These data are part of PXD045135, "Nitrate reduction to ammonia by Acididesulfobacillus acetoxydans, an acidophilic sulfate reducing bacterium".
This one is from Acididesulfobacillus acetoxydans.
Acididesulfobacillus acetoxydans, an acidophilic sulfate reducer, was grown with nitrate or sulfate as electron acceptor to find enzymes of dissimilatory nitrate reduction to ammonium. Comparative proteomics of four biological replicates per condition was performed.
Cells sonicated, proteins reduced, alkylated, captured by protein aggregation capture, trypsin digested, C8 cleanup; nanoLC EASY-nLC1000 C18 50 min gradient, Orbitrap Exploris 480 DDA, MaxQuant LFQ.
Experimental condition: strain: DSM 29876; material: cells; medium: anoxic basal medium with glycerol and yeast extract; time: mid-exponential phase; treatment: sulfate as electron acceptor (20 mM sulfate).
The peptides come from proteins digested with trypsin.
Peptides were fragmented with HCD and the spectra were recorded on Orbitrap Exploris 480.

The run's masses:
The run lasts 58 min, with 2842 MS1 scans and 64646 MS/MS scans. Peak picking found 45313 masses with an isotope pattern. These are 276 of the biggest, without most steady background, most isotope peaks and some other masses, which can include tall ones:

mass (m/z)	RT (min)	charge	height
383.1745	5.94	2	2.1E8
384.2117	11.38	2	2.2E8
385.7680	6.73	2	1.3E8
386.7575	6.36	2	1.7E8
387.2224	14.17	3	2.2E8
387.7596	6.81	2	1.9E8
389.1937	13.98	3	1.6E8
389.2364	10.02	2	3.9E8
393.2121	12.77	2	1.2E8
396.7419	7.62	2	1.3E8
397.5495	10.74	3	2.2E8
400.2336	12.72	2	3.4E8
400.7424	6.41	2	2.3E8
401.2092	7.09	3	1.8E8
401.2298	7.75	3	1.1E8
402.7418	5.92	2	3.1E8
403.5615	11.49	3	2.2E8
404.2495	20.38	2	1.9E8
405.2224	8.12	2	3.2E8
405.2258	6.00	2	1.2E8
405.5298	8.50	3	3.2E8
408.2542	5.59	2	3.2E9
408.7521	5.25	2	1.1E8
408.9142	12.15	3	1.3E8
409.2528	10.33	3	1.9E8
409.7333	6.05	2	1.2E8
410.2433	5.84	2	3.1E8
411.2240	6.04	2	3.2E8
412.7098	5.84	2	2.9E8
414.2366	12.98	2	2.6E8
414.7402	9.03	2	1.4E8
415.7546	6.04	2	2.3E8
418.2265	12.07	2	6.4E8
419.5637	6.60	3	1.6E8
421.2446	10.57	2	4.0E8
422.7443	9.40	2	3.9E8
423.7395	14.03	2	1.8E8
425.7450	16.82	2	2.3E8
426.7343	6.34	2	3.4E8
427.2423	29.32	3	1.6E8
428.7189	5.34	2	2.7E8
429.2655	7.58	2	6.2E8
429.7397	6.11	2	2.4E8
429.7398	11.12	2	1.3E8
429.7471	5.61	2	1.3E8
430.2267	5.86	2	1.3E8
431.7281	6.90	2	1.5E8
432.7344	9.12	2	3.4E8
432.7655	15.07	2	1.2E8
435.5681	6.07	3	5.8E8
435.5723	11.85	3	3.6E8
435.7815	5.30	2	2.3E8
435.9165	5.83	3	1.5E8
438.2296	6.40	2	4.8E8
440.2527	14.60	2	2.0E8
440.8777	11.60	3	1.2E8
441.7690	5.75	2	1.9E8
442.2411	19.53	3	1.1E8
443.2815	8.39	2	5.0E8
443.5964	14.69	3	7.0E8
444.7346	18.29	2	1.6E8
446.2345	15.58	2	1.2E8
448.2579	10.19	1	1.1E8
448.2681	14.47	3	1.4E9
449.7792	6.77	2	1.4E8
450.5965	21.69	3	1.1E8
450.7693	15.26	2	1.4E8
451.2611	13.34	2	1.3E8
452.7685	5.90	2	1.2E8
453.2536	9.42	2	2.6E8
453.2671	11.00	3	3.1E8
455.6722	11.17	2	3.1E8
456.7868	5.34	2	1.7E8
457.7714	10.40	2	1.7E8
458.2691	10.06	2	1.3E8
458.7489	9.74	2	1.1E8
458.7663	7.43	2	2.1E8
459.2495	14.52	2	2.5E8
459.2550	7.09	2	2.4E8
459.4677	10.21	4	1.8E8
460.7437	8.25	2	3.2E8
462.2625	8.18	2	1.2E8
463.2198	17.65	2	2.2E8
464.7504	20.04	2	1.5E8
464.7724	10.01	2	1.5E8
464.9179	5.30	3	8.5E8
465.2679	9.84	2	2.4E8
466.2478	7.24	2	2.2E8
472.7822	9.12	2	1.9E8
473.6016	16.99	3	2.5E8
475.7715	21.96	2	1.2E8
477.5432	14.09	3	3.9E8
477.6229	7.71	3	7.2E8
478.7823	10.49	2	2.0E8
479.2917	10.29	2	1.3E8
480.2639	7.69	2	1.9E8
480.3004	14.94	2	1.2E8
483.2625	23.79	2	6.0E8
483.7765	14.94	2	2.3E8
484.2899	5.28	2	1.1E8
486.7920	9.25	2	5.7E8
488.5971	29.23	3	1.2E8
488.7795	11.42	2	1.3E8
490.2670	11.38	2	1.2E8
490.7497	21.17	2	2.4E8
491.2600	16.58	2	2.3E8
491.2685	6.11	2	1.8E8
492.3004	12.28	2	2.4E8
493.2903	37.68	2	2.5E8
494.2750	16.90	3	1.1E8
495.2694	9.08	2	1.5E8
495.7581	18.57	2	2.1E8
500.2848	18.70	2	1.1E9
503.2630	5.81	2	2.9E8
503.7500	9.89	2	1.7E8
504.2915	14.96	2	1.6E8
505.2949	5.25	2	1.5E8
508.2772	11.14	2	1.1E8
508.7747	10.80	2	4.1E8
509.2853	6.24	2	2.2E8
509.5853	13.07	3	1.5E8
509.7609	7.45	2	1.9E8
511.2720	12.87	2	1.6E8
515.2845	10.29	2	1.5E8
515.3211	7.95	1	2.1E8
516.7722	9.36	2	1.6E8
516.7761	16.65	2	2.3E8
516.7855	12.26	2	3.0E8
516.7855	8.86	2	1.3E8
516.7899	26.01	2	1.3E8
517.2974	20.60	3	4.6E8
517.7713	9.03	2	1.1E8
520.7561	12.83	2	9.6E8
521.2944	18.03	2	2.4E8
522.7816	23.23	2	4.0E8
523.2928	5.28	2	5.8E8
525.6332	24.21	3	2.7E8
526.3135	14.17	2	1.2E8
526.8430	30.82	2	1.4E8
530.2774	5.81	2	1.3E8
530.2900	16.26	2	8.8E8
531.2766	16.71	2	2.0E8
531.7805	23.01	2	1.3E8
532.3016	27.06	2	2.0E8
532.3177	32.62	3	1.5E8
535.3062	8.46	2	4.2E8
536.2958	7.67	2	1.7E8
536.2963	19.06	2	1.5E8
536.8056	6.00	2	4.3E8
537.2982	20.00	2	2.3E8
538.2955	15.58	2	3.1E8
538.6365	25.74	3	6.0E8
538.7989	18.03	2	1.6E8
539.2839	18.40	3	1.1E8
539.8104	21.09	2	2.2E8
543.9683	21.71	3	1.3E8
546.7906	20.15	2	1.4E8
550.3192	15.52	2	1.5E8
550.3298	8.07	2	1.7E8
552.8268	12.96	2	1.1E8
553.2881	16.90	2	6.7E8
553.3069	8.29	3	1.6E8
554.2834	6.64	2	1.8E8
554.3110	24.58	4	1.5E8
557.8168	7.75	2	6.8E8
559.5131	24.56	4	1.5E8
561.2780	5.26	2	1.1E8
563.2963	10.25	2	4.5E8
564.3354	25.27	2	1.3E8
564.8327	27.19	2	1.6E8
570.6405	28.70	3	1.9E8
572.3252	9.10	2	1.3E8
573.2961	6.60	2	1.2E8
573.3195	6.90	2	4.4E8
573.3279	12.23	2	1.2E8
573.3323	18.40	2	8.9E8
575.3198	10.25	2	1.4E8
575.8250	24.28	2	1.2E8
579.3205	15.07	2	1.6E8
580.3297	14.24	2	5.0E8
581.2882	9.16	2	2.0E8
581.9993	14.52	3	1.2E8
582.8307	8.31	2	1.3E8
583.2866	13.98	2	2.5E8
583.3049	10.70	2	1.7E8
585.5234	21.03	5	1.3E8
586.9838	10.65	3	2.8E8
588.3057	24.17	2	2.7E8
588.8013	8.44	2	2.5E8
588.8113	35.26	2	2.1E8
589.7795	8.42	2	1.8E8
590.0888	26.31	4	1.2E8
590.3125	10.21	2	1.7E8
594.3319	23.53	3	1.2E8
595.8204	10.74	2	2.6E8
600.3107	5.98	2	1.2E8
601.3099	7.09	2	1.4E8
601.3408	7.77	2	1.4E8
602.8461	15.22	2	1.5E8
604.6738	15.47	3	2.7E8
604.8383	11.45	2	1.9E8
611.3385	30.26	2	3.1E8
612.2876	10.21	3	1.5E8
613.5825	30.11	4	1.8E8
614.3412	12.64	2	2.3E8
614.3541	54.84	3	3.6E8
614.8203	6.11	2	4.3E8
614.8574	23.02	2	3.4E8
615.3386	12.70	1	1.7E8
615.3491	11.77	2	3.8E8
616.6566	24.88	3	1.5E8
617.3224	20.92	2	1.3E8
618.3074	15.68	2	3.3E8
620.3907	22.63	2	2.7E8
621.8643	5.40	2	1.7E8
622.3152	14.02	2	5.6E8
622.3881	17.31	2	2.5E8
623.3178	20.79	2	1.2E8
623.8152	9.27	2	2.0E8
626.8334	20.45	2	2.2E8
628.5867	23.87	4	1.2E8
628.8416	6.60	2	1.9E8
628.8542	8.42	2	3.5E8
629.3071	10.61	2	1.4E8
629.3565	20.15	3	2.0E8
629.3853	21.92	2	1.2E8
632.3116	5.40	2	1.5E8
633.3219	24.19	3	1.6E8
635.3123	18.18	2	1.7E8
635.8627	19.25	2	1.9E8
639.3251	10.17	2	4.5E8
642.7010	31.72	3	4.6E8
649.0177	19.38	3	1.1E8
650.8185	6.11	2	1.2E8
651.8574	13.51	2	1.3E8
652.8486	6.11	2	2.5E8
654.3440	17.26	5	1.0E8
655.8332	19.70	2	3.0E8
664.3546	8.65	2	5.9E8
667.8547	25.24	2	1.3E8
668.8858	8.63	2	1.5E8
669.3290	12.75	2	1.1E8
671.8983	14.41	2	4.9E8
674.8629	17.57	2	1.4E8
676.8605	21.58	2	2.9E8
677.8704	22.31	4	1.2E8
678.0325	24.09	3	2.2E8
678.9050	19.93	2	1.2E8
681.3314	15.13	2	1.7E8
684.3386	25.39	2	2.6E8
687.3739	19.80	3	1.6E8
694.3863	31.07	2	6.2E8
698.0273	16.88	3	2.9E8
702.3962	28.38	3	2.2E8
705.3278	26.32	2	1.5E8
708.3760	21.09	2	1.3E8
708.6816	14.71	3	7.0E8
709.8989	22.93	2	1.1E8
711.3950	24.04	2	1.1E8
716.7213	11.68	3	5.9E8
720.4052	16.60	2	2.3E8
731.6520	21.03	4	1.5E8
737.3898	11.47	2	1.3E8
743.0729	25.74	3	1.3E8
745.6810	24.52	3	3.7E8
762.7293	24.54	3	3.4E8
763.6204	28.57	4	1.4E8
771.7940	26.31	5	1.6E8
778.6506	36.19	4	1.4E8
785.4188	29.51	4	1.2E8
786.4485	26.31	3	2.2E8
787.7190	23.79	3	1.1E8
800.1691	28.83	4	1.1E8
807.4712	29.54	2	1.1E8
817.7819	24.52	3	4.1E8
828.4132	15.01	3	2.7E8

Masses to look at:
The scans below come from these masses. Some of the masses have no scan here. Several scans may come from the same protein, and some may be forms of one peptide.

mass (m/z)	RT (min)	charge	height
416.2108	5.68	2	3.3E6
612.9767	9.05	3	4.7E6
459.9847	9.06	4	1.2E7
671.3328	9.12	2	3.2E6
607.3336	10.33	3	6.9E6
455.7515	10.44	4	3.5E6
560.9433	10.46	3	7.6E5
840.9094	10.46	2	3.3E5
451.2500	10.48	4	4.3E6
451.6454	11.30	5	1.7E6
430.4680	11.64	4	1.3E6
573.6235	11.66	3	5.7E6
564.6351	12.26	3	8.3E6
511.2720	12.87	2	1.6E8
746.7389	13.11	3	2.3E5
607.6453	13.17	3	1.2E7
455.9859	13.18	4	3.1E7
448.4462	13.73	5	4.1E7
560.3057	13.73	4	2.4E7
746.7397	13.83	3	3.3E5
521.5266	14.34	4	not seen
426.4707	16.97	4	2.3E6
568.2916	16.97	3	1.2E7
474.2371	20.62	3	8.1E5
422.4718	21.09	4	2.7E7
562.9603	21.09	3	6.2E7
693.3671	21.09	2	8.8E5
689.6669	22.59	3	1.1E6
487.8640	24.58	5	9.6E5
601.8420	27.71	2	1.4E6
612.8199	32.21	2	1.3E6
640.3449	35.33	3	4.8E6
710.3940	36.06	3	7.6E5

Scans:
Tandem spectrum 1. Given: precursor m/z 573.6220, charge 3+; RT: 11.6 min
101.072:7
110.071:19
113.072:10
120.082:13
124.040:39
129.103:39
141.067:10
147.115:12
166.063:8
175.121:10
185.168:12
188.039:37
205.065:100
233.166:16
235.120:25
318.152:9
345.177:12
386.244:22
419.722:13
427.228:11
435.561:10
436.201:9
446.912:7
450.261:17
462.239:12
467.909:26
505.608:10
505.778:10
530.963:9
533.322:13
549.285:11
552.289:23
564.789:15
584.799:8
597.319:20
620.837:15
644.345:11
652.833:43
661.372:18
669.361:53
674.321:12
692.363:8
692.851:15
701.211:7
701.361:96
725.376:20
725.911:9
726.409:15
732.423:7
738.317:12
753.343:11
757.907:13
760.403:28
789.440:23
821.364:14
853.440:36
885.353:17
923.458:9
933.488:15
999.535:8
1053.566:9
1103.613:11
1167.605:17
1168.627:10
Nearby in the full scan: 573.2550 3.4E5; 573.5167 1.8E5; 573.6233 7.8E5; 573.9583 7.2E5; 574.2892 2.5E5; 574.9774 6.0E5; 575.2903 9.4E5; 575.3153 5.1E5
Assigned peaks: y1 147.115, y4 597.319, y5 725.376, y7 853.440, y7++ 427.228, y9 1053.566, y10 1167.605, y11++ 652.833, y12++ 701.361, y12+++ 467.909, y13++ 757.907, y13+++ 505.608, b2 205.065, b3 318.152, b7 753.343, b9 923.458, y1-H2O 129.103, y4-CH4SO 533.322, y6-CH4SO 732.423, y7-CH4SO 789.440, y10-CH4SO 1103.613, y11-CH4SO++ 620.837, y12-CH4SO++ 669.361, y12-H2O++ 692.363, y12-NH3++ 692.851, y13-CH4SO++ 725.911, b2-CH4SO 141.067, int. PHNS 436.201, int. PHNSL 549.285, Imm-Q 101.072, Imm-H 110.071, Imm-F 120.082, y13-CH4SO++ 13C 726.409
Best hit: GM[Oxidation]LPHNSLGAQM[Oxidation]FRK (99%)

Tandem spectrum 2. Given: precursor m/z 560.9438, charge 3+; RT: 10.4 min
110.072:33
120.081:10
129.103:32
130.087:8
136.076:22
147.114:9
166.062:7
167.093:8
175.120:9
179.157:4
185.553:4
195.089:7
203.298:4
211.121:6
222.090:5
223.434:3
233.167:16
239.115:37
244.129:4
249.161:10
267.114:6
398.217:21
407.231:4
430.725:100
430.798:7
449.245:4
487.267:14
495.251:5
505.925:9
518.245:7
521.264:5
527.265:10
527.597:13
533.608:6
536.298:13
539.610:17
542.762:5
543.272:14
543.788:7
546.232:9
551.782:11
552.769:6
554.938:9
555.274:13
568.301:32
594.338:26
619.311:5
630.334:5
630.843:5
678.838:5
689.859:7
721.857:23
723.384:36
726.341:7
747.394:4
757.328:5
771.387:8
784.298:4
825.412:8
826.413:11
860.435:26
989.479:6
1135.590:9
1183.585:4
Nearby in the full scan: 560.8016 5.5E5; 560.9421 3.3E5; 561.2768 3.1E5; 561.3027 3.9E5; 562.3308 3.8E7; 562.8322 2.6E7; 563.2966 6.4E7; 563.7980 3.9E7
Assigned peaks: y1 147.114, y3 407.231, y10 1135.590, y10++ 568.301, y13++ 721.857, b2 239.115, b5 546.232, b8 757.328, y1-H2O 129.103, y1-NH3 130.087, y5-CH4SO 619.311, y10-CH4SO++ 536.298, y13-CH4SO++ 689.859, a2 211.121, prec-CH4SO+++ 539.610, prec-H2O+++ 554.938, prec-NH3+++ 555.274, Imm-H 110.072, Imm-Y 136.076
Best hit: THSGYPGGLKEM[Oxidation]PYK (90%)

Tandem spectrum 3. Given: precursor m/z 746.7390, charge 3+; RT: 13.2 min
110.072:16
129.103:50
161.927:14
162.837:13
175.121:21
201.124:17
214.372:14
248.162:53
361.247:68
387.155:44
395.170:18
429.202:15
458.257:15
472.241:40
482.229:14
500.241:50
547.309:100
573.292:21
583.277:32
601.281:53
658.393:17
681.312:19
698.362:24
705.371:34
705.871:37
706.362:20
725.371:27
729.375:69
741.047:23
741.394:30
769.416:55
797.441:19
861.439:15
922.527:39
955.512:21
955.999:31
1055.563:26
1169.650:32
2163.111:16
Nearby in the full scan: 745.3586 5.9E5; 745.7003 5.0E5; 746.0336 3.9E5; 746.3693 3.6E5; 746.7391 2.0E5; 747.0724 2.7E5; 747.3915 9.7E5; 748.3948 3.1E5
Assigned peaks: y1 175.121, y6 658.393, y10 1169.650, y16++ 922.527, y18++ 1055.563, b4 395.170, Imm-H 110.072
Best hit: GAEHPHLAQKPEVWAVQGKR (90%)

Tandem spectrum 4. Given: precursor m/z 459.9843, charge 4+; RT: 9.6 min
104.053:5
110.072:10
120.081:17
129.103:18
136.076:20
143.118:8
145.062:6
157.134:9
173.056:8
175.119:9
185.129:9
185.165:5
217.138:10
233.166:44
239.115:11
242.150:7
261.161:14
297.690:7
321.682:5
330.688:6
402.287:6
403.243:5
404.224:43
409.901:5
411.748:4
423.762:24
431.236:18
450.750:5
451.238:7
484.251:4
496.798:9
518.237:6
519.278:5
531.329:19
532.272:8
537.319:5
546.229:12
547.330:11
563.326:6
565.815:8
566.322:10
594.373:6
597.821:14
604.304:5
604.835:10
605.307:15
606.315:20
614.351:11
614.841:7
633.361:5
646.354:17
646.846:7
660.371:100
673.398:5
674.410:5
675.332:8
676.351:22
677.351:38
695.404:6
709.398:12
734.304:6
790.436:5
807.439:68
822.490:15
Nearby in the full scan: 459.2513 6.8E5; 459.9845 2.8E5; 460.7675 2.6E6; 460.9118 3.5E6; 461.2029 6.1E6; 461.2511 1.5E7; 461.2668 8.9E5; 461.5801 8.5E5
Compared with scan 2, this peptide measures about 156.10 Da heavier. Recurring here: scan 2's b2 and b5. Moved by the same mass, divided by the ion's charge: that scan's y3 to 563.326 (y4 here), y10++ to 646.354 (y11++ here).
Assigned peaks: y1 175.119, y4 563.326, y7++ 484.251, y10++ 597.821, y11++ 646.354, y11+++ 431.236, b2 239.115, b5 546.229, y11-CH4SO++ 614.351, a5 518.237, Imm-M 104.053, Imm-H 110.072, Imm-Y 136.076
Best hit: THSGYPGGLKEM[Oxidation]PYKR (90%)

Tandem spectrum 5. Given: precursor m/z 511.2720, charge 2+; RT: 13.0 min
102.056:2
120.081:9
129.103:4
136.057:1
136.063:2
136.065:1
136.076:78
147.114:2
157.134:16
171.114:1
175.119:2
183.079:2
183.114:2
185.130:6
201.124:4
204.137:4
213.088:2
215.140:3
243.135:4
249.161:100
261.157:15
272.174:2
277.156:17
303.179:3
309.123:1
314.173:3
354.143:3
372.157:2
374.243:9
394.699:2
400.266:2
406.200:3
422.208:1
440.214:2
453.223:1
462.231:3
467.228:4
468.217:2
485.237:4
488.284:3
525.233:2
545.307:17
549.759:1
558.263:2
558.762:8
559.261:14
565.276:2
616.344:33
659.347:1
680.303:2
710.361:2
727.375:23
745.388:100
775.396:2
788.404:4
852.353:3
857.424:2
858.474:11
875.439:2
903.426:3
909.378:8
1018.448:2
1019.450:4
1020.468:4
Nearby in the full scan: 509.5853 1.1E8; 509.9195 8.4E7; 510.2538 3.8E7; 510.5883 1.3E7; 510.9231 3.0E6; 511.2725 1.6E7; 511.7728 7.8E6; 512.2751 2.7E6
Assigned peaks: y1 147.114, y2 204.137, y3 261.157, y4 374.243, y5 488.284, y6 545.307, y7 616.344, y8 745.388, y9 858.474, b2 277.156, b3 406.200, b9 875.439, y1-H2O 129.103, y8-H2O 727.375, b9-H2O 857.424, a2 249.161, int. IE-CO 215.140, int. IE 243.135, int. IEA 314.173, int. EAGN 372.157, Imm-E 102.056, Imm-Y 136.076
Best hit: YIEAGNLGGK (99%)
Likely also present: LGGDDFDQR, 2+, precursor 511.73. Ions: b2 171.114, y1 175.119, y2 303.179, y4 565.276, y5 680.303, y7 852.353, y8 909.378

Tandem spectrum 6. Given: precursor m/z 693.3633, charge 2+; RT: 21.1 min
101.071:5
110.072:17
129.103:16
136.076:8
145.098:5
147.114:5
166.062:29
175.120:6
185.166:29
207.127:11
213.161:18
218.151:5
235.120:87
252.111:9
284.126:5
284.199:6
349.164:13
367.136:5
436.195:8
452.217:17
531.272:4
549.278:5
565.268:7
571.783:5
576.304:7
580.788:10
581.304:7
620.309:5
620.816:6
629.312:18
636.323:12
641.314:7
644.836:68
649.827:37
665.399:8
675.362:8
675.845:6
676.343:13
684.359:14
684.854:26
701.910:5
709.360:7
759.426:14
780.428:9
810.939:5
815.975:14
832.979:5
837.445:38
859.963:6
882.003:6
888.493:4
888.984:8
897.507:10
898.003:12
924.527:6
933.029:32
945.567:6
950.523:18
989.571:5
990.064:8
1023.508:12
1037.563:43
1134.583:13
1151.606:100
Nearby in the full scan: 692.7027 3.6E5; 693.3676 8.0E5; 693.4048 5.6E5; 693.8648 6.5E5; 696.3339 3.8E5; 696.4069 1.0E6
Assigned peaks: y1 147.114, y6 780.428, y7 837.445, y8 950.523, y9 1037.563, y10 1151.606, y10++ 576.304, y11++ 644.836, b2 235.120, b3 349.164, b4 436.195, b5 549.278, b11++ 620.309, y1-H2O 129.103, y10-NH3 1134.583, y11-NH3++ 636.323, b5-H2O 531.272, a2 207.127, prec-H2O++ 684.359, prec-NH3++ 684.854, int. HN 252.111, Imm-Q 101.071, Imm-H 110.072, b11++ 13C 620.816
Best hit: PHNSLGAQMFRK (99%)

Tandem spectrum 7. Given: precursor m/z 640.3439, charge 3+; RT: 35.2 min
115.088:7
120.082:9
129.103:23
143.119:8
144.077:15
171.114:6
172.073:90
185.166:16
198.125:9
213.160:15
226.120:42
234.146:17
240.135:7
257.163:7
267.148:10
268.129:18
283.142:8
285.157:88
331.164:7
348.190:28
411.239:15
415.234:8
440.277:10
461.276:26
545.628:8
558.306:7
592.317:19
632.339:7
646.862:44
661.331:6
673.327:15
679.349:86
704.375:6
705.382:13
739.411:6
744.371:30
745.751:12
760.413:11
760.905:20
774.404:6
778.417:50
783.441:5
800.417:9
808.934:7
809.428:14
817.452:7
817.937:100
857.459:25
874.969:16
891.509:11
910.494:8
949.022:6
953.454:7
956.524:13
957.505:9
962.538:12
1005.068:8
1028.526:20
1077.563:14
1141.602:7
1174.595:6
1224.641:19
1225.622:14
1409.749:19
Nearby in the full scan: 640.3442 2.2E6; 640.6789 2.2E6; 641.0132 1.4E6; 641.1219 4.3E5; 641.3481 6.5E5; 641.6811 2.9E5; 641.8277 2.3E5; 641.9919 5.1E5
Assigned peaks: y2 234.146, y3 348.190, y4 461.276, y5 592.317, y6 679.349, y7 778.417, y8 891.509, y9 962.538, y10 1077.563, y11 1224.641, y13 1409.749, y13++ 705.382, y15++ 817.937, y15+++ 545.628, b2 172.073, b3 285.157, b10 1028.526, b11 1141.602, y1-H2O 129.103, y3-NH3 331.164, y6-H2O 661.331, y7-H2O 760.413, y14-NH3++ 760.905, y15-H2O++ 808.934, y15-NH3++ 809.428, b3-H2O 267.148, b3-NH3 268.129, a2 144.077, a3 257.163, int. GL-CO 143.119, int. GL 171.114, int. LV-CO 185.166, int. PQ-CO 198.125, int. LV 213.160, int. PQ 226.120, int. PQG 283.142, int. PQGK 411.239, int. PQGKF 558.306, Imm-F 120.082
Best hit: NGLPQGKFDALVSMLNSK (99%)

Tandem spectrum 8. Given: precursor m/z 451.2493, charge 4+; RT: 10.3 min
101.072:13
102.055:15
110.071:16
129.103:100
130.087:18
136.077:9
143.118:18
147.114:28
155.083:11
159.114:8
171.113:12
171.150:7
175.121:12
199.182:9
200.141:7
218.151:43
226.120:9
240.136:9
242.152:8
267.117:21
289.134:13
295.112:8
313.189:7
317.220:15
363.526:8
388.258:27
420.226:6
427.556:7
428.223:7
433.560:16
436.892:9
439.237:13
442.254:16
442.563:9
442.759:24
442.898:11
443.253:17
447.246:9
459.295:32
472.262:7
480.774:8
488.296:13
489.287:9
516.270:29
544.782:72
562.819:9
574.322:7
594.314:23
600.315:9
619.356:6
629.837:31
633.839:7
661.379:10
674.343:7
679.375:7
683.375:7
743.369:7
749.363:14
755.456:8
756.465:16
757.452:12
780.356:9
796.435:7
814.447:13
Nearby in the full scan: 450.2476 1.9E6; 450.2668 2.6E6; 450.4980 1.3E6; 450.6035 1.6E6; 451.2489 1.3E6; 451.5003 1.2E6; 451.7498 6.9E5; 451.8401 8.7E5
Assigned peaks: y1 147.114, y2 218.151, y3 317.220, y3++ 159.114, y4 388.258, y5 459.295, y9 814.447, b5 574.322, y1-H2O 129.103, y1-NH3 130.087, y2-H2O 200.141, y9-H2O 796.435, b3-H2O 313.189, int. AAV 242.152
Best hit: KTTDKLDSVGNT[Dehydrated]TAAVAK (20%) / KTTDKLDSVGNTT[Dehydrated]AAVAK (20%)

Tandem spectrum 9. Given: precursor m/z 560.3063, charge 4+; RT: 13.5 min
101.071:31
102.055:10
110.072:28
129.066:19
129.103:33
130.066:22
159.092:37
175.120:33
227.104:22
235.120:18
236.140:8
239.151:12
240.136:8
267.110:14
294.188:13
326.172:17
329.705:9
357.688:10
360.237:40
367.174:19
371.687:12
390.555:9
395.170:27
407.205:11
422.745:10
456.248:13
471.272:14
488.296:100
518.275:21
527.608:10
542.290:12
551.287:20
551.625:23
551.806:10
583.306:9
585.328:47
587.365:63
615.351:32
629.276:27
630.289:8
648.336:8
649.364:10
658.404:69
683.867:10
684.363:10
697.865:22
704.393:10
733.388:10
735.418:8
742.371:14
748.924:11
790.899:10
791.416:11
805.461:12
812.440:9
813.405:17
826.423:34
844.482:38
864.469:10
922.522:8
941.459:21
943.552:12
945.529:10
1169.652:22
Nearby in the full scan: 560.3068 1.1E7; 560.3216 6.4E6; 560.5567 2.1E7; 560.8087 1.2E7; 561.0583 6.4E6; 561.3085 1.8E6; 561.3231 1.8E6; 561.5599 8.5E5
Same neutral mass as scan 3, at another charge and at about the same time. The peaks in common include that scan's b4, y1, y6, y10 and y16++.
Assigned peaks: y1 175.120, y3 360.237, y4 488.296, y5 587.365, y5++ 294.188, y6 658.404, y6++ 329.705, y7 844.482, y7++ 422.745, y8 943.552, y10 1169.652, y10++ 585.328, y10+++ 390.555, y13++ 748.924, y14++ 805.461, y16++ 922.522, y16+++ 615.351, b2 129.066, b4 395.170, b6 629.276, b7 742.371, b7++ 371.687, b8 813.405, b8++ 407.205, b9 941.459, b12++ 648.336, b13++ 697.865, b14++ 790.899, b14+++ 527.608, b15++ 826.423, b15+++ 551.287, y4-NH3 471.272, y4-NH3++ 236.140, y12-H2O++ 704.393, a2 101.071, a4 367.174, int. PE 227.104, int. HP 235.120, int. EH 267.110, int. PEV 326.172, Imm-E 102.055, Imm-H 110.072, Imm-W 159.092, b15+++ 13C 551.625
Best hit: GAEHPHLAQKPEVWAVQGKR (99%)

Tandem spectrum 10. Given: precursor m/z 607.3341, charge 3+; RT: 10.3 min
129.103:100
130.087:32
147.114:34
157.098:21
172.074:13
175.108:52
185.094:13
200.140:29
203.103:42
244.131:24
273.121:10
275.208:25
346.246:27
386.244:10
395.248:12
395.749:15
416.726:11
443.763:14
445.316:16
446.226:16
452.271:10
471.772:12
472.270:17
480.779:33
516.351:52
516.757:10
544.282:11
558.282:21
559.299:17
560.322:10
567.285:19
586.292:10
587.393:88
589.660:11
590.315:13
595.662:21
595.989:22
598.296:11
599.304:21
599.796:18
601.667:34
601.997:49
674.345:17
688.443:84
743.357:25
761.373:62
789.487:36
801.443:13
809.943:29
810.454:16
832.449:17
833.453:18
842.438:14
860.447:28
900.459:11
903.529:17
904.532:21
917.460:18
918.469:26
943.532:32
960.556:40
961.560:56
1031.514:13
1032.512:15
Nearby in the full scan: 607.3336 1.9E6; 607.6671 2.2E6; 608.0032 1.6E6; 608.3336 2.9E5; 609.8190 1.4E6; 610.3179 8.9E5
Assigned peaks: none
Best hit: not identified

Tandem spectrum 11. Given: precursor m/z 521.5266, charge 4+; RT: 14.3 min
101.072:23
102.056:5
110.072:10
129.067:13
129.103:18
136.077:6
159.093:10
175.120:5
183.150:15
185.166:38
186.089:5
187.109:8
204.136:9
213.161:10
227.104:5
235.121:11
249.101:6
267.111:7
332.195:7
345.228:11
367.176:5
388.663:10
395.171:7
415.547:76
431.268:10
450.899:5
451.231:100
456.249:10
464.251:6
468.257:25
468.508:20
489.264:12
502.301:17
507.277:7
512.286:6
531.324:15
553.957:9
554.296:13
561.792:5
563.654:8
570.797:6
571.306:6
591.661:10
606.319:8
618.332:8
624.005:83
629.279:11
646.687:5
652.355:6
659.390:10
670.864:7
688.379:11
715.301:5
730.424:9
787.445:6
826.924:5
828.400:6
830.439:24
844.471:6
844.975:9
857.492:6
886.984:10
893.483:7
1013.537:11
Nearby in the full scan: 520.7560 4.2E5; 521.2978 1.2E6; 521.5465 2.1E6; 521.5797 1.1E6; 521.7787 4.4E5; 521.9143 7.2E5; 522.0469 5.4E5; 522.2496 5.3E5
Relative to scan 9, this peptide measures about 155.12 Da lighter. Recurring here: scan 9's b2, b4 and b6. Shifted by that mass, divided by the ion's charge: scan 9's y16++ to 844.975 (y15++ here), y16+++ to 563.654 (y15+++ here).
Assigned peaks: y2 204.136, y3 332.195, y4 431.268, y5 502.301, y6 688.379, y7 787.445, y9 1013.537, y9++ 507.277, y15++ 844.975, y15+++ 563.654, y17+++ 652.355, b2 129.067, b4 395.171, b6 629.279, b15++ 826.924, y1-H2O 129.103, y2-NH3 187.109, a2 101.072, a4 367.176, int. HLAQ[Deamidated] 451.231, Imm-E 102.056, Imm-H 110.072, Imm-W 159.093
Best hit: GAEHPHLAQ[Deamidated]KPEVWAVQGK (65%) / GAEHPHLAQKPEVWAVQGK at M+1 (25%)

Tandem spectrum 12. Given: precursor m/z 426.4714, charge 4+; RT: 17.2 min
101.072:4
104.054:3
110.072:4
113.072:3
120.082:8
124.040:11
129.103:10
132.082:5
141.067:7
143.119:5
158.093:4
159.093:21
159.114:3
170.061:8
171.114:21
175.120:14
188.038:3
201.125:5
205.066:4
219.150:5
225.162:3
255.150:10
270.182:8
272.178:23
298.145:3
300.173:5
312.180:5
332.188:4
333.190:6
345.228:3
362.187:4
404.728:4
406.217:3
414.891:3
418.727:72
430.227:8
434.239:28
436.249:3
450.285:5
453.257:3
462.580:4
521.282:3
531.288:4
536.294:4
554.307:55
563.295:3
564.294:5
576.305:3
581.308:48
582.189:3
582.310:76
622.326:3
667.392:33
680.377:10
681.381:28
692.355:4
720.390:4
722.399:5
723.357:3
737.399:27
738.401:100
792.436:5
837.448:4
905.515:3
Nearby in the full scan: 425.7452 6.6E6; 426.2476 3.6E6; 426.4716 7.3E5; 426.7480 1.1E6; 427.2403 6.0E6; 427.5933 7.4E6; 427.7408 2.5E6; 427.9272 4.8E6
Against scan 1, the neutral mass is about 15.99 Da lighter. The peaks in common include scan 1's b2. Shifted by that mass, divided by the ion's charge: that scan's y7 to 837.448, y12+++ to 462.580.
Assigned peaks: y3 450.285, y7 837.448, y10++ 576.305, y11+++ 430.227, y12+++ 462.580, b2 205.066, y1-H2O 129.103, y4-NH3 564.294, y5-NH3 692.355, b2-CH4SO 141.067, Imm-Q 101.072, Imm-M 104.054, Imm-H 110.072, Imm-F 120.082
Best hit: GM[Oxidation]LPHNSLGAQMFRK (90%)
Likely also present: IGVFTSAR, 2+, precursor 425.74. Ions: b2 171.114, y1 175.120, b3 270.182, y3 333.190, y4 434.239, y5 581.308, y6 680.377, y7 737.399

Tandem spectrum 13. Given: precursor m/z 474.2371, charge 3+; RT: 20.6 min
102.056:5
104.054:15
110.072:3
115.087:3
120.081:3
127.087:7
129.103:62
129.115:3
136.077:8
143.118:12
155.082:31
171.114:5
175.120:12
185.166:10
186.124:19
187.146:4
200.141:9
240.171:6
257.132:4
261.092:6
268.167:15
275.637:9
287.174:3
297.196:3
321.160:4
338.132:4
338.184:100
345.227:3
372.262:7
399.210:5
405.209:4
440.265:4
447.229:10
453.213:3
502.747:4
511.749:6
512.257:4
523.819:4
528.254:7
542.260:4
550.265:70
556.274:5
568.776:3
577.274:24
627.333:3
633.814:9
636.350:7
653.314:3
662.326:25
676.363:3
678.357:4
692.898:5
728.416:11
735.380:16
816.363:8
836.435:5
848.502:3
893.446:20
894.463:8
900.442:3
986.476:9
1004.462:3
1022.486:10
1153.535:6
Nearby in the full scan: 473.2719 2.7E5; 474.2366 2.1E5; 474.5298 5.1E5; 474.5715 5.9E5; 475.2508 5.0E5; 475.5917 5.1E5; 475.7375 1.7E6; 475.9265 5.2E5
Assigned peaks: y1 175.120, y2 338.184, y3 453.213, y4 550.265, y4++ 275.637, y5 678.357, y6 735.380, y7 836.435, y8 893.446, y8++ 447.229, y9 1022.486, y9++ 511.749, y10 1153.535, y10++ 577.274, y11++ 633.814, y12++ 662.326, b2 155.082, b3 268.167, b4 399.210, b5 528.254, b11++ 542.260, y2-NH3 321.160, y9-H2O++ 502.747, y12-H2O++ 653.314, a2 127.087, a3 240.171, int. GI-CO 143.118, int. GI 171.114, int. GK 186.124, int. ME 261.092, int. TGK 287.174, Imm-E 102.056, Imm-M 104.054, Imm-R 129.115, Imm-Y 136.077
Best hit: PGIMEGTGKPDYR (99%)

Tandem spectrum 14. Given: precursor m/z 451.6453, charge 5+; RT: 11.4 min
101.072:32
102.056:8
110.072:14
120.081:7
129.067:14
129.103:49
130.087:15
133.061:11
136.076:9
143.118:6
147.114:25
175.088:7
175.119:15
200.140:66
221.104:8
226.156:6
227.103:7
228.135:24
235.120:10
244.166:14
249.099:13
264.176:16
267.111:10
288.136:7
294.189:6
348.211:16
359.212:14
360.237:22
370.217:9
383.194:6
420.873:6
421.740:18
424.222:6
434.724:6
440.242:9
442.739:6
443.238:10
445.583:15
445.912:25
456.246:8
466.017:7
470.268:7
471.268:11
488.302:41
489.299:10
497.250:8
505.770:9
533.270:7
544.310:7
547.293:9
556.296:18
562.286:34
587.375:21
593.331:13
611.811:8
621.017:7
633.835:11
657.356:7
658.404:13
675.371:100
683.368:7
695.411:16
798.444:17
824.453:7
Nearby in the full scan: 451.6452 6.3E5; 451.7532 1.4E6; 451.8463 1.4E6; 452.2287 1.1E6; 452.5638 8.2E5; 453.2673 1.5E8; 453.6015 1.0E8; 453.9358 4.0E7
Assigned peaks: y1 175.119, y3 360.237, y4 488.302, y5 587.375, y5++ 294.189, y6 658.404, y10++ 593.331, y19^5 440.242, b2 129.067, y4-NH3 471.268, a2 101.072, Imm-E 102.056, Imm-H 110.072
Best hit: GAEHPHLAQKPEVW[Oxidation]AVQGKR (35%)

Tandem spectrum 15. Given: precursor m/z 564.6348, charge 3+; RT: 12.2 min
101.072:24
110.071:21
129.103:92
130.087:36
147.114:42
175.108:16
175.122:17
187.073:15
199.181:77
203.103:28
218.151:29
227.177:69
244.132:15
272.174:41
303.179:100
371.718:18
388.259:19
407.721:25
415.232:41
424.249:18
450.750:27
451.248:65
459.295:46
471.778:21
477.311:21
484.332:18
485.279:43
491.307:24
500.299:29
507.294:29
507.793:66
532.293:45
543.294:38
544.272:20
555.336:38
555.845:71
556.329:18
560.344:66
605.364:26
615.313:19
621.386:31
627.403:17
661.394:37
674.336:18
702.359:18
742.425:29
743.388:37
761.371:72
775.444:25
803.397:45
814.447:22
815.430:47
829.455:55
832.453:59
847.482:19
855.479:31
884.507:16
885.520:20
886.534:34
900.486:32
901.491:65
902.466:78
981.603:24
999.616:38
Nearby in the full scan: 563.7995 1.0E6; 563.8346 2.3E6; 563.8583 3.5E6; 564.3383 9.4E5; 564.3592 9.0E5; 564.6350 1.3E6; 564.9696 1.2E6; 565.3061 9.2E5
Assigned peaks: y1 147.114, y2 218.151, y4 388.259, y5 459.295, y6 560.344, y7 661.394, y8 775.444, y9 832.453, b2 203.103, b6 674.336, b7 761.371, y1-H2O 129.103, y1-NH3 130.087, y9-H2O 814.447, y9-NH3 815.430, y9-H2O++ 407.721, a2 175.108, int. SVG 244.132
Best hit: TTDKLDSVGNTTAAVAK (99%)

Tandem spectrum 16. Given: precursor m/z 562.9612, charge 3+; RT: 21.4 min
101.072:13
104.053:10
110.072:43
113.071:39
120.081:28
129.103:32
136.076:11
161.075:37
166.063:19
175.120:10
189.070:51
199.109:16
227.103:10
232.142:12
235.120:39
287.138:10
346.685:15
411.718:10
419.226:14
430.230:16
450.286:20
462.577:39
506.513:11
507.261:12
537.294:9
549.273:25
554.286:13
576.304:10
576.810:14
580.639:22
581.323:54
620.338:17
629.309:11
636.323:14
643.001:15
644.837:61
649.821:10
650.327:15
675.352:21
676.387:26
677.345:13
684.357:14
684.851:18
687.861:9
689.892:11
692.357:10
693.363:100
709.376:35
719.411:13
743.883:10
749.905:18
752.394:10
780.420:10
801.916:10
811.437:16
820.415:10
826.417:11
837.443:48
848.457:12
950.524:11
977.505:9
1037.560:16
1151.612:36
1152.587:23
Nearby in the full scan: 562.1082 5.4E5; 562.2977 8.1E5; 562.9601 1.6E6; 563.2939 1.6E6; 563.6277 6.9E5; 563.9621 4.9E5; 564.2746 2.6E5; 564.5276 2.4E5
Relative to scan 12, the neutral mass is about 15.99 Da lighter. Shared peaks include that scan's y3, y7, y10++ and y12+++. Shifted by that mass: that scan's b2 to 189.070.
Assigned peaks: y3 450.286, y4 581.323, y5 709.376, y6 780.420, y7 837.443, y7++ 419.226, y8 950.524, y9 1037.560, y10 1151.612, y10++ 576.304, y11++ 644.837, y12++ 693.363, y12+++ 462.577, y13++ 749.905, b2 189.070, y1-H2O 129.103, y5-NH3 692.357, y5-NH3++ 346.685, y7-NH3 820.415, y11-NH3++ 636.323, y12-H2O++ 684.357, y12-NH3++ 684.851, a2 161.075, int. PH 235.120, Imm-Q 101.072, Imm-M 104.053, Imm-H 110.072, Imm-F 120.081
Best hit: GMLPHNSLGAQMFRK (99%)

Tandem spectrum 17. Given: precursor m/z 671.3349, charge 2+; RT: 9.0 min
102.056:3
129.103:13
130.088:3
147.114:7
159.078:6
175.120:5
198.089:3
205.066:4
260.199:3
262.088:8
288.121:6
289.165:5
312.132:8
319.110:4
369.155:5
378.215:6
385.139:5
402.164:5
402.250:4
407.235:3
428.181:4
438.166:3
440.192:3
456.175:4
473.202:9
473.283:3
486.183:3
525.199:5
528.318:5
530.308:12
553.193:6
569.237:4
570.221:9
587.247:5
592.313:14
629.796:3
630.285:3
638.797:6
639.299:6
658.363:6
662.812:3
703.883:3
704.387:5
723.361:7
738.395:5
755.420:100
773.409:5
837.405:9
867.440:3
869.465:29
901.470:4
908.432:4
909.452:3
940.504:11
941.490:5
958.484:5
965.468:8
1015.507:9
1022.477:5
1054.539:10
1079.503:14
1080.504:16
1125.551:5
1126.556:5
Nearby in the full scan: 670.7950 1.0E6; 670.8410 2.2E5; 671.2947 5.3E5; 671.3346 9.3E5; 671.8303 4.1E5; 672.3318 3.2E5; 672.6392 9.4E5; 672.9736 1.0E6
Assigned peaks: y1 175.120, y2 289.165, y3 402.250, y4 473.283, y5 530.308, y6 658.363, y7 755.420, y7++ 378.215, y8 869.465, y9 940.504, y10 1054.539, b2 159.078, b3 288.121, b4 402.164, b5 473.202, b6 587.247, y7-NH3 738.395, b4-NH3 385.139, b5-NH3 456.175, b6-H2O 569.237, b6-NH3 570.221, Imm-E 102.056
Best hit: TGENANPQGALNR (99%)
Likely also present: GGM[Oxidation]GGGANMGQM[Oxidation]LK, 2+, precursor 670.79. Ions: y1 147.114, y2 260.199, b3 262.088, b4 319.110, y3 407.235, y5 592.313, y6 723.361, y7 837.405, y10 1022.477, y11 1079.503

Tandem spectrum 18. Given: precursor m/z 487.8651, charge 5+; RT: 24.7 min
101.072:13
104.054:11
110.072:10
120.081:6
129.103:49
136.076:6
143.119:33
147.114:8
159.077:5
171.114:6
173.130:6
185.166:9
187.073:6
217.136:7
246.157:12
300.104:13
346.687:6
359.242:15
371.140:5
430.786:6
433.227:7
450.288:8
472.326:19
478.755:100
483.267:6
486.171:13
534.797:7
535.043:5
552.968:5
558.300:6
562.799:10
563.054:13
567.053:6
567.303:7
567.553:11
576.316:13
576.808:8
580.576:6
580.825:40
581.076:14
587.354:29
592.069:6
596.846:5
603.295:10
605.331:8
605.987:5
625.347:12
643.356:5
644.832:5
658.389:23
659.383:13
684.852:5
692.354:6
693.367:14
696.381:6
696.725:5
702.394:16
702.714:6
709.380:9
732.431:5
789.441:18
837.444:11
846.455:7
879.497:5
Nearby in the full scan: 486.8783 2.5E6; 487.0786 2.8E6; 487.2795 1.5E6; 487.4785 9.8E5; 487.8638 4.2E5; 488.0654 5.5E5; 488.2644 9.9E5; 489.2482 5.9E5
Against scan 16, the neutral mass is about 748.43 Da heavier. The peaks in common include scan 16's y3, y5, y7, y11++ and y12++.
Assigned peaks: y1 147.114, y3 450.288, y5 709.380, y7 837.444, y11++ 644.832, y12++ 693.367, y17+++ 643.356, b2 171.114, b17+++ 576.316, y1-H2O 129.103, y3-NH3++ 217.136, y5-NH3 692.354, y5-NH3++ 346.687, y10-H2O++ 567.303, y12-NH3++ 684.852, b8-NH3 789.441, a2 143.119, Imm-Q 101.072, Imm-M 104.054, Imm-H 110.072, Imm-F 120.081
Best hit: AVEHAIKGMLPHNSLGAQMFRK (90%)

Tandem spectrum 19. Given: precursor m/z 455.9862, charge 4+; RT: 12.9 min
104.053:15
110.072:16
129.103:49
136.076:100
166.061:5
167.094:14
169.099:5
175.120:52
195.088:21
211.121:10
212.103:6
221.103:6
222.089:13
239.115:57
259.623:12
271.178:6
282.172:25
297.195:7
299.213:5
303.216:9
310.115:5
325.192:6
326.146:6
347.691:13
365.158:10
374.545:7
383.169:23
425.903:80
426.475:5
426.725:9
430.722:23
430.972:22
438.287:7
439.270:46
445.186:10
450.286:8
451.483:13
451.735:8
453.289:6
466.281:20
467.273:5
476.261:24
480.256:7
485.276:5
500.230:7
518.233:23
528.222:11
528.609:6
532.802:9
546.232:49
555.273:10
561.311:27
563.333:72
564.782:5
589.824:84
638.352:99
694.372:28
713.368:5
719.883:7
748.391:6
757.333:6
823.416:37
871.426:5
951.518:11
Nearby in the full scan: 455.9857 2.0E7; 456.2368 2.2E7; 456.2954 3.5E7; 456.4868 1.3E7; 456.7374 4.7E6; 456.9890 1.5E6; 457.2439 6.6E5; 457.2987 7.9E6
Against scan 4, the neutral mass is about 15.99 Da lighter. Shared peaks include that scan's b2, b5, y1 and y4. Moved by the same mass, divided by the ion's charge: scan 4's y7++ to 476.261, y10++ to 589.824, y11++ to 638.352, y11+++ to 425.903.
Assigned peaks: y1 175.120, y2 303.216, y3 466.281, y4 563.333, y4++ 282.172, y5 694.372, y5++ 347.691, y6 823.416, y7 951.518, y7++ 476.261, y8++ 532.802, y9++ 561.311, y9+++ 374.545, y10++ 589.824, y11++ 638.352, y11+++ 425.903, y12++ 719.883, y12+++ 480.256, y13++ 748.391, y15++++ 430.722, b2 239.115, b3 326.146, b4 383.169, b5 546.232, b8 757.333, b2-H2O 221.103, b4-H2O 365.158, b5-H2O 528.222, b11-H2O++ 555.273, a2 211.121, prec-H2O++++ 451.483, int. PGG 212.103, int. HSGY 445.186, Imm-M 104.053, Imm-H 110.072, Imm-Y 136.076, y15++++ 13C 430.972, prec-H2O++++ 13C 451.735
Best hit: THSGYPGGLKEMPYKR (99%)

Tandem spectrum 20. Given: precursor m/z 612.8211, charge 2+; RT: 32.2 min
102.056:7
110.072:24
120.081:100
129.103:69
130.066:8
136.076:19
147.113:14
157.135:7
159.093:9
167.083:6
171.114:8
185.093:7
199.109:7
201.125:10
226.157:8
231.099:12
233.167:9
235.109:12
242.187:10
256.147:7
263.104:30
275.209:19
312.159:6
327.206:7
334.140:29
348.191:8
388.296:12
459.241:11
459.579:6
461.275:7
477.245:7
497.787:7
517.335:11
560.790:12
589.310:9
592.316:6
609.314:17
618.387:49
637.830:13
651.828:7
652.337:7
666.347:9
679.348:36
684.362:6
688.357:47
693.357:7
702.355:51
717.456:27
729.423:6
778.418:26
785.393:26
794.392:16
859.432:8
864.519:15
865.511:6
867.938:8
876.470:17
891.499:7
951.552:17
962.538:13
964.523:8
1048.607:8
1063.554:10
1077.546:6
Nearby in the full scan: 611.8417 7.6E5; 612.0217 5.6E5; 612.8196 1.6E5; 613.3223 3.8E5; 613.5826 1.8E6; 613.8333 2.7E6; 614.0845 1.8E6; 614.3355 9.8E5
Against scan 7, the neutral mass is about 694.38 Da lighter. The peaks in common include scan 7's y3, y4, y5, y6, y7, y8 and y9. Moved by the same mass: that scan's b10 to 334.140 (b3 here).
Assigned peaks: y1 147.113, y3 348.191, y4 461.275, y5 592.316, y6 679.348, y7 778.418, y8 891.499, y9 962.538, b2 263.104, b3 334.140, y1-H2O 129.103, a2 235.109, Imm-F 120.081
Best hit: FDALVSMLNSK (99%)
Likely also present: TPKLDELEHGPWPSFVTEIKK, 4+, precursor 613.58. Ions: b2 199.109, y2 275.209, b3 327.206, y3 388.296, y4 517.335, y5 618.387, b6 684.362, y6 717.456, y7 864.519, y8 951.552, y9 1048.607, b9 1063.554

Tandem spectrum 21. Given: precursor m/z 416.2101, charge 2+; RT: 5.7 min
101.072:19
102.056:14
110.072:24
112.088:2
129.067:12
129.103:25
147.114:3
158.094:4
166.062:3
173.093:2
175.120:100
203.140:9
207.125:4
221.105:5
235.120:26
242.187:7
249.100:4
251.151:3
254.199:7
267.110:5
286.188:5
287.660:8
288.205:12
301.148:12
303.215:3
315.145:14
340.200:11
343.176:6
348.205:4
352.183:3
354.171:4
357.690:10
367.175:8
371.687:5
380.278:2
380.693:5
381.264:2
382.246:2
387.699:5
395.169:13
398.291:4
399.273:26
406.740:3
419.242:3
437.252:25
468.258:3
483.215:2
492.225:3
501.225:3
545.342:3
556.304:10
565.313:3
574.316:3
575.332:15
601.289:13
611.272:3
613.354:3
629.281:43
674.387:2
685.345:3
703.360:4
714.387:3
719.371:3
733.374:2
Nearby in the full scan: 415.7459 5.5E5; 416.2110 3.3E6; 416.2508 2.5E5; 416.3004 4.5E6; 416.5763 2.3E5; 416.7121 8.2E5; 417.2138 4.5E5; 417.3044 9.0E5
Against scan 9, the neutral mass is about 1406.79 Da lighter. Shared peaks include that scan's b2, b4, b6 and b7++.
Assigned peaks: y2 203.140, y3 340.200, y4 437.252, y5 574.316, y5++ 287.660, y6 703.360, y6++ 352.183, y7++ 387.699, b2 129.067, b4 395.169, b5 492.225, b6 629.281, b6++ 315.145, b7++ 371.687, y4-H2O 419.242, y6-H2O 685.345, y6-H2O++ 343.176, b6-H2O 611.272, a2 101.072, a4 367.175, a6 601.289, int. PHL 348.205, int. EHPH 501.225, Imm-E 102.056, Imm-H 110.072
Best hit: GAEHPHLA (99%)

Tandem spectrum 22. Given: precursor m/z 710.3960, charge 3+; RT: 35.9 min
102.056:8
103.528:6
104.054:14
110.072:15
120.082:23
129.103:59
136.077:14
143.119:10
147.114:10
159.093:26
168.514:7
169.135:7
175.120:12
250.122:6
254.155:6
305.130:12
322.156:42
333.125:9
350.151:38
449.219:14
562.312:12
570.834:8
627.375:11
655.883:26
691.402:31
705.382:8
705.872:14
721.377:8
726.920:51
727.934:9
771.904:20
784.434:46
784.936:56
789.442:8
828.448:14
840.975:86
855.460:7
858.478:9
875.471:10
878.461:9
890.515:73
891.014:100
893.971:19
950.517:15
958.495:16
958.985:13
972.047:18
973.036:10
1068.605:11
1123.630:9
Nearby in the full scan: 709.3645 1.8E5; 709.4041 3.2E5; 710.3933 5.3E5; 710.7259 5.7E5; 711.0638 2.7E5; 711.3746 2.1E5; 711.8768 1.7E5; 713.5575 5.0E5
Assigned peaks: y1 175.120, y11++ 570.834, y12++ 627.375, y13++ 655.883, y14++ 691.402, y15++ 726.920, y16++ 784.434, y17++ 840.975, y18++ 890.515, y19++ 972.047, b2 350.151, b3 449.219, b4 562.312, y11-NH3 1123.630, a2 322.156, Imm-E 102.056, Imm-Y 136.077, Imm-W 159.093, y16++ 13C 784.936, y18++ 13C 891.014
Best hit: WYVIDAAGLPLGRVATEAAR (99%)

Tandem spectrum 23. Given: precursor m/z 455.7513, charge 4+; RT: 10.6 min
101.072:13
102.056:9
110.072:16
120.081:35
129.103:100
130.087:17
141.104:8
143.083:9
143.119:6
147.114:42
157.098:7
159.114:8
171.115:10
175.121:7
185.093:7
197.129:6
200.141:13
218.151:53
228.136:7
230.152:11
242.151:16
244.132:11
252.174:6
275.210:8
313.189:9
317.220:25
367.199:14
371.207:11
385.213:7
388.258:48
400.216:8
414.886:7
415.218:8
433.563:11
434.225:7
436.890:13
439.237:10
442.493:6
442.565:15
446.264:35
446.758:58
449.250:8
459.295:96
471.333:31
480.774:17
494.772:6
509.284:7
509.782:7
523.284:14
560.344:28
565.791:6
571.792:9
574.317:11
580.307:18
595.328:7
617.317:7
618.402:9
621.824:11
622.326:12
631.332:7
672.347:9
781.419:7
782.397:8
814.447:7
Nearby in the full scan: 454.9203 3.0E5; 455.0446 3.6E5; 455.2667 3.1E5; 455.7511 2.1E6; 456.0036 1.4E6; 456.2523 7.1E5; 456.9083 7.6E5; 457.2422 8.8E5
Against scan 15, the neutral mass is about 128.09 Da heavier. Shared peaks include scan 15's y1, y2, y4, y5 and y6.
Assigned peaks: y1 147.114, y2 218.151, y3 317.220, y3++ 159.114, y4 388.258, y5 459.295, y6 560.344, y11++ 509.782, b2 230.152, b9++ 494.772, b10++ 523.284, b11++ 580.307, y1-H2O 129.103, y1-NH3 130.087, y2-H2O 200.141, y9-H2O 814.447, b3-H2O 313.189, b3-H2O++ 157.098, b11-NH3++ 571.792, b12-H2O++ 621.824, b13-H2O++ 672.347, int. AA 143.083, int. AV-CO 143.119, int. AV 171.115, int. AAV 242.151, int. DK 244.132, int. LDSV 415.218, b12-H2O++ 13C 622.326
Best hit: KTTDKLDSVGNTTAAVAK (99%)

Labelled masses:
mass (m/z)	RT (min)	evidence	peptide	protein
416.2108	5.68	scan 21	GAEHPHLA	rplM
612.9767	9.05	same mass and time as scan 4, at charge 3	THSGYPGGLKEM[Oxidation]PYKR	rplM
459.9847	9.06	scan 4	THSGYPGGLKEM[Oxidation]PYKR	rplM
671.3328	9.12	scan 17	TGENANPQGALNR	hppA
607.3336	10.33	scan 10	no label	-
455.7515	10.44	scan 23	KTTDKLDSVGNTTAAVAK	hppA
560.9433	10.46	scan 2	THSGYPGGLKEM[Oxidation]PYK	rplM
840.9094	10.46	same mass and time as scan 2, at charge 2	THSGYPGGLKEM[Oxidation]PYK	rplM
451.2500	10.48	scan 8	KTTDKLDSVGNT[Dehydrated]TAAVAK (only a guess)	hppA, if the peptide is right
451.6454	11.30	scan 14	GAEHPHLAQKPEVW[Oxidation]AVQGKR (only a guess)	rplM, if the peptide is right
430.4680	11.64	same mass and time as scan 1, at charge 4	GM[Oxidation]LPHNSLGAQM[Oxidation]FRK	rplM
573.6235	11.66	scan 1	GM[Oxidation]LPHNSLGAQM[Oxidation]FRK	rplM
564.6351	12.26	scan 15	TTDKLDSVGNTTAAVAK	hppA
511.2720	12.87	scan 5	YIEAGNLGGK	hppA
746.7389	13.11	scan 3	GAEHPHLAQKPEVWAVQGKR	rplM
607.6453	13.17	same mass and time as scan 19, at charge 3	THSGYPGGLKEMPYKR	rplM
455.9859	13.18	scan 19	THSGYPGGLKEMPYKR	rplM
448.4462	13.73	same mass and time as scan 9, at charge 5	GAEHPHLAQKPEVWAVQGKR	rplM
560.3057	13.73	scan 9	GAEHPHLAQKPEVWAVQGKR	rplM
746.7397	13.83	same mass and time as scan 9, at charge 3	GAEHPHLAQKPEVWAVQGKR	rplM
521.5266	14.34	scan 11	GAEHPHLAQ[Deamidated]KPEVWAVQGK (uncertain)	rplM
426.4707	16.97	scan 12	GM[Oxidation]LPHNSLGAQMFRK	rplM
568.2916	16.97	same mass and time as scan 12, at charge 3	GM[Oxidation]LPHNSLGAQMFRK	rplM
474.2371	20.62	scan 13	PGIMEGTGKPDYR	hppA
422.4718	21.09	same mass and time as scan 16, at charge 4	GMLPHNSLGAQMFRK	rplM
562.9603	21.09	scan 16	GMLPHNSLGAQMFRK	rplM
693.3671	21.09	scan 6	PHNSLGAQMFRK	rplM
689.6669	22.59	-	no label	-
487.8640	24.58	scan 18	AVEHAIKGMLPHNSLGAQMFRK	rplM
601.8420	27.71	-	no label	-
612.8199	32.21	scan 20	FDALVSMLNSK	Prokaryotic membrane lipoprotein lipid attachment site profile (A0A8S0X0P2)
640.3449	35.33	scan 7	NGLPQGKFDALVSMLNSK	Prokaryotic membrane lipoprotein lipid attachment site profile (A0A8S0X0P2)
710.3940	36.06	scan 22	WYVIDAAGLPLGRVATEAAR	rplM

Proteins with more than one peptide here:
- Scans 1, 2, 3, 4, 6, 9, 11, 12, 16, 18, 19, 21 and 22: 9 peptides of Large ribosomal subunit protein uL13 (rplM, A0A8S0XVB5). These scans cover residues 15-34, 76-91, 100-121 and 127-146 of its 150 residues. Scan 14 may belong here too.
- Scans 5, 13, 15, 17 and 23: 5 peptides of Putative K(+)-stimulated pyrophosphate-energized sodium pump (hppA, A0A8S0VVN1). These scans cover residues 275-287, 444-461, 536-548 and 616-625 of its 670 residues. Scan 8 may belong here too.
- Scans 7 and 20: 2 peptides of Prokaryotic membrane lipoprotein lipid attachment site profile (DEACI_0900, A0A8S0X0P2). These scans cover residues 68-85 of its 150 residues.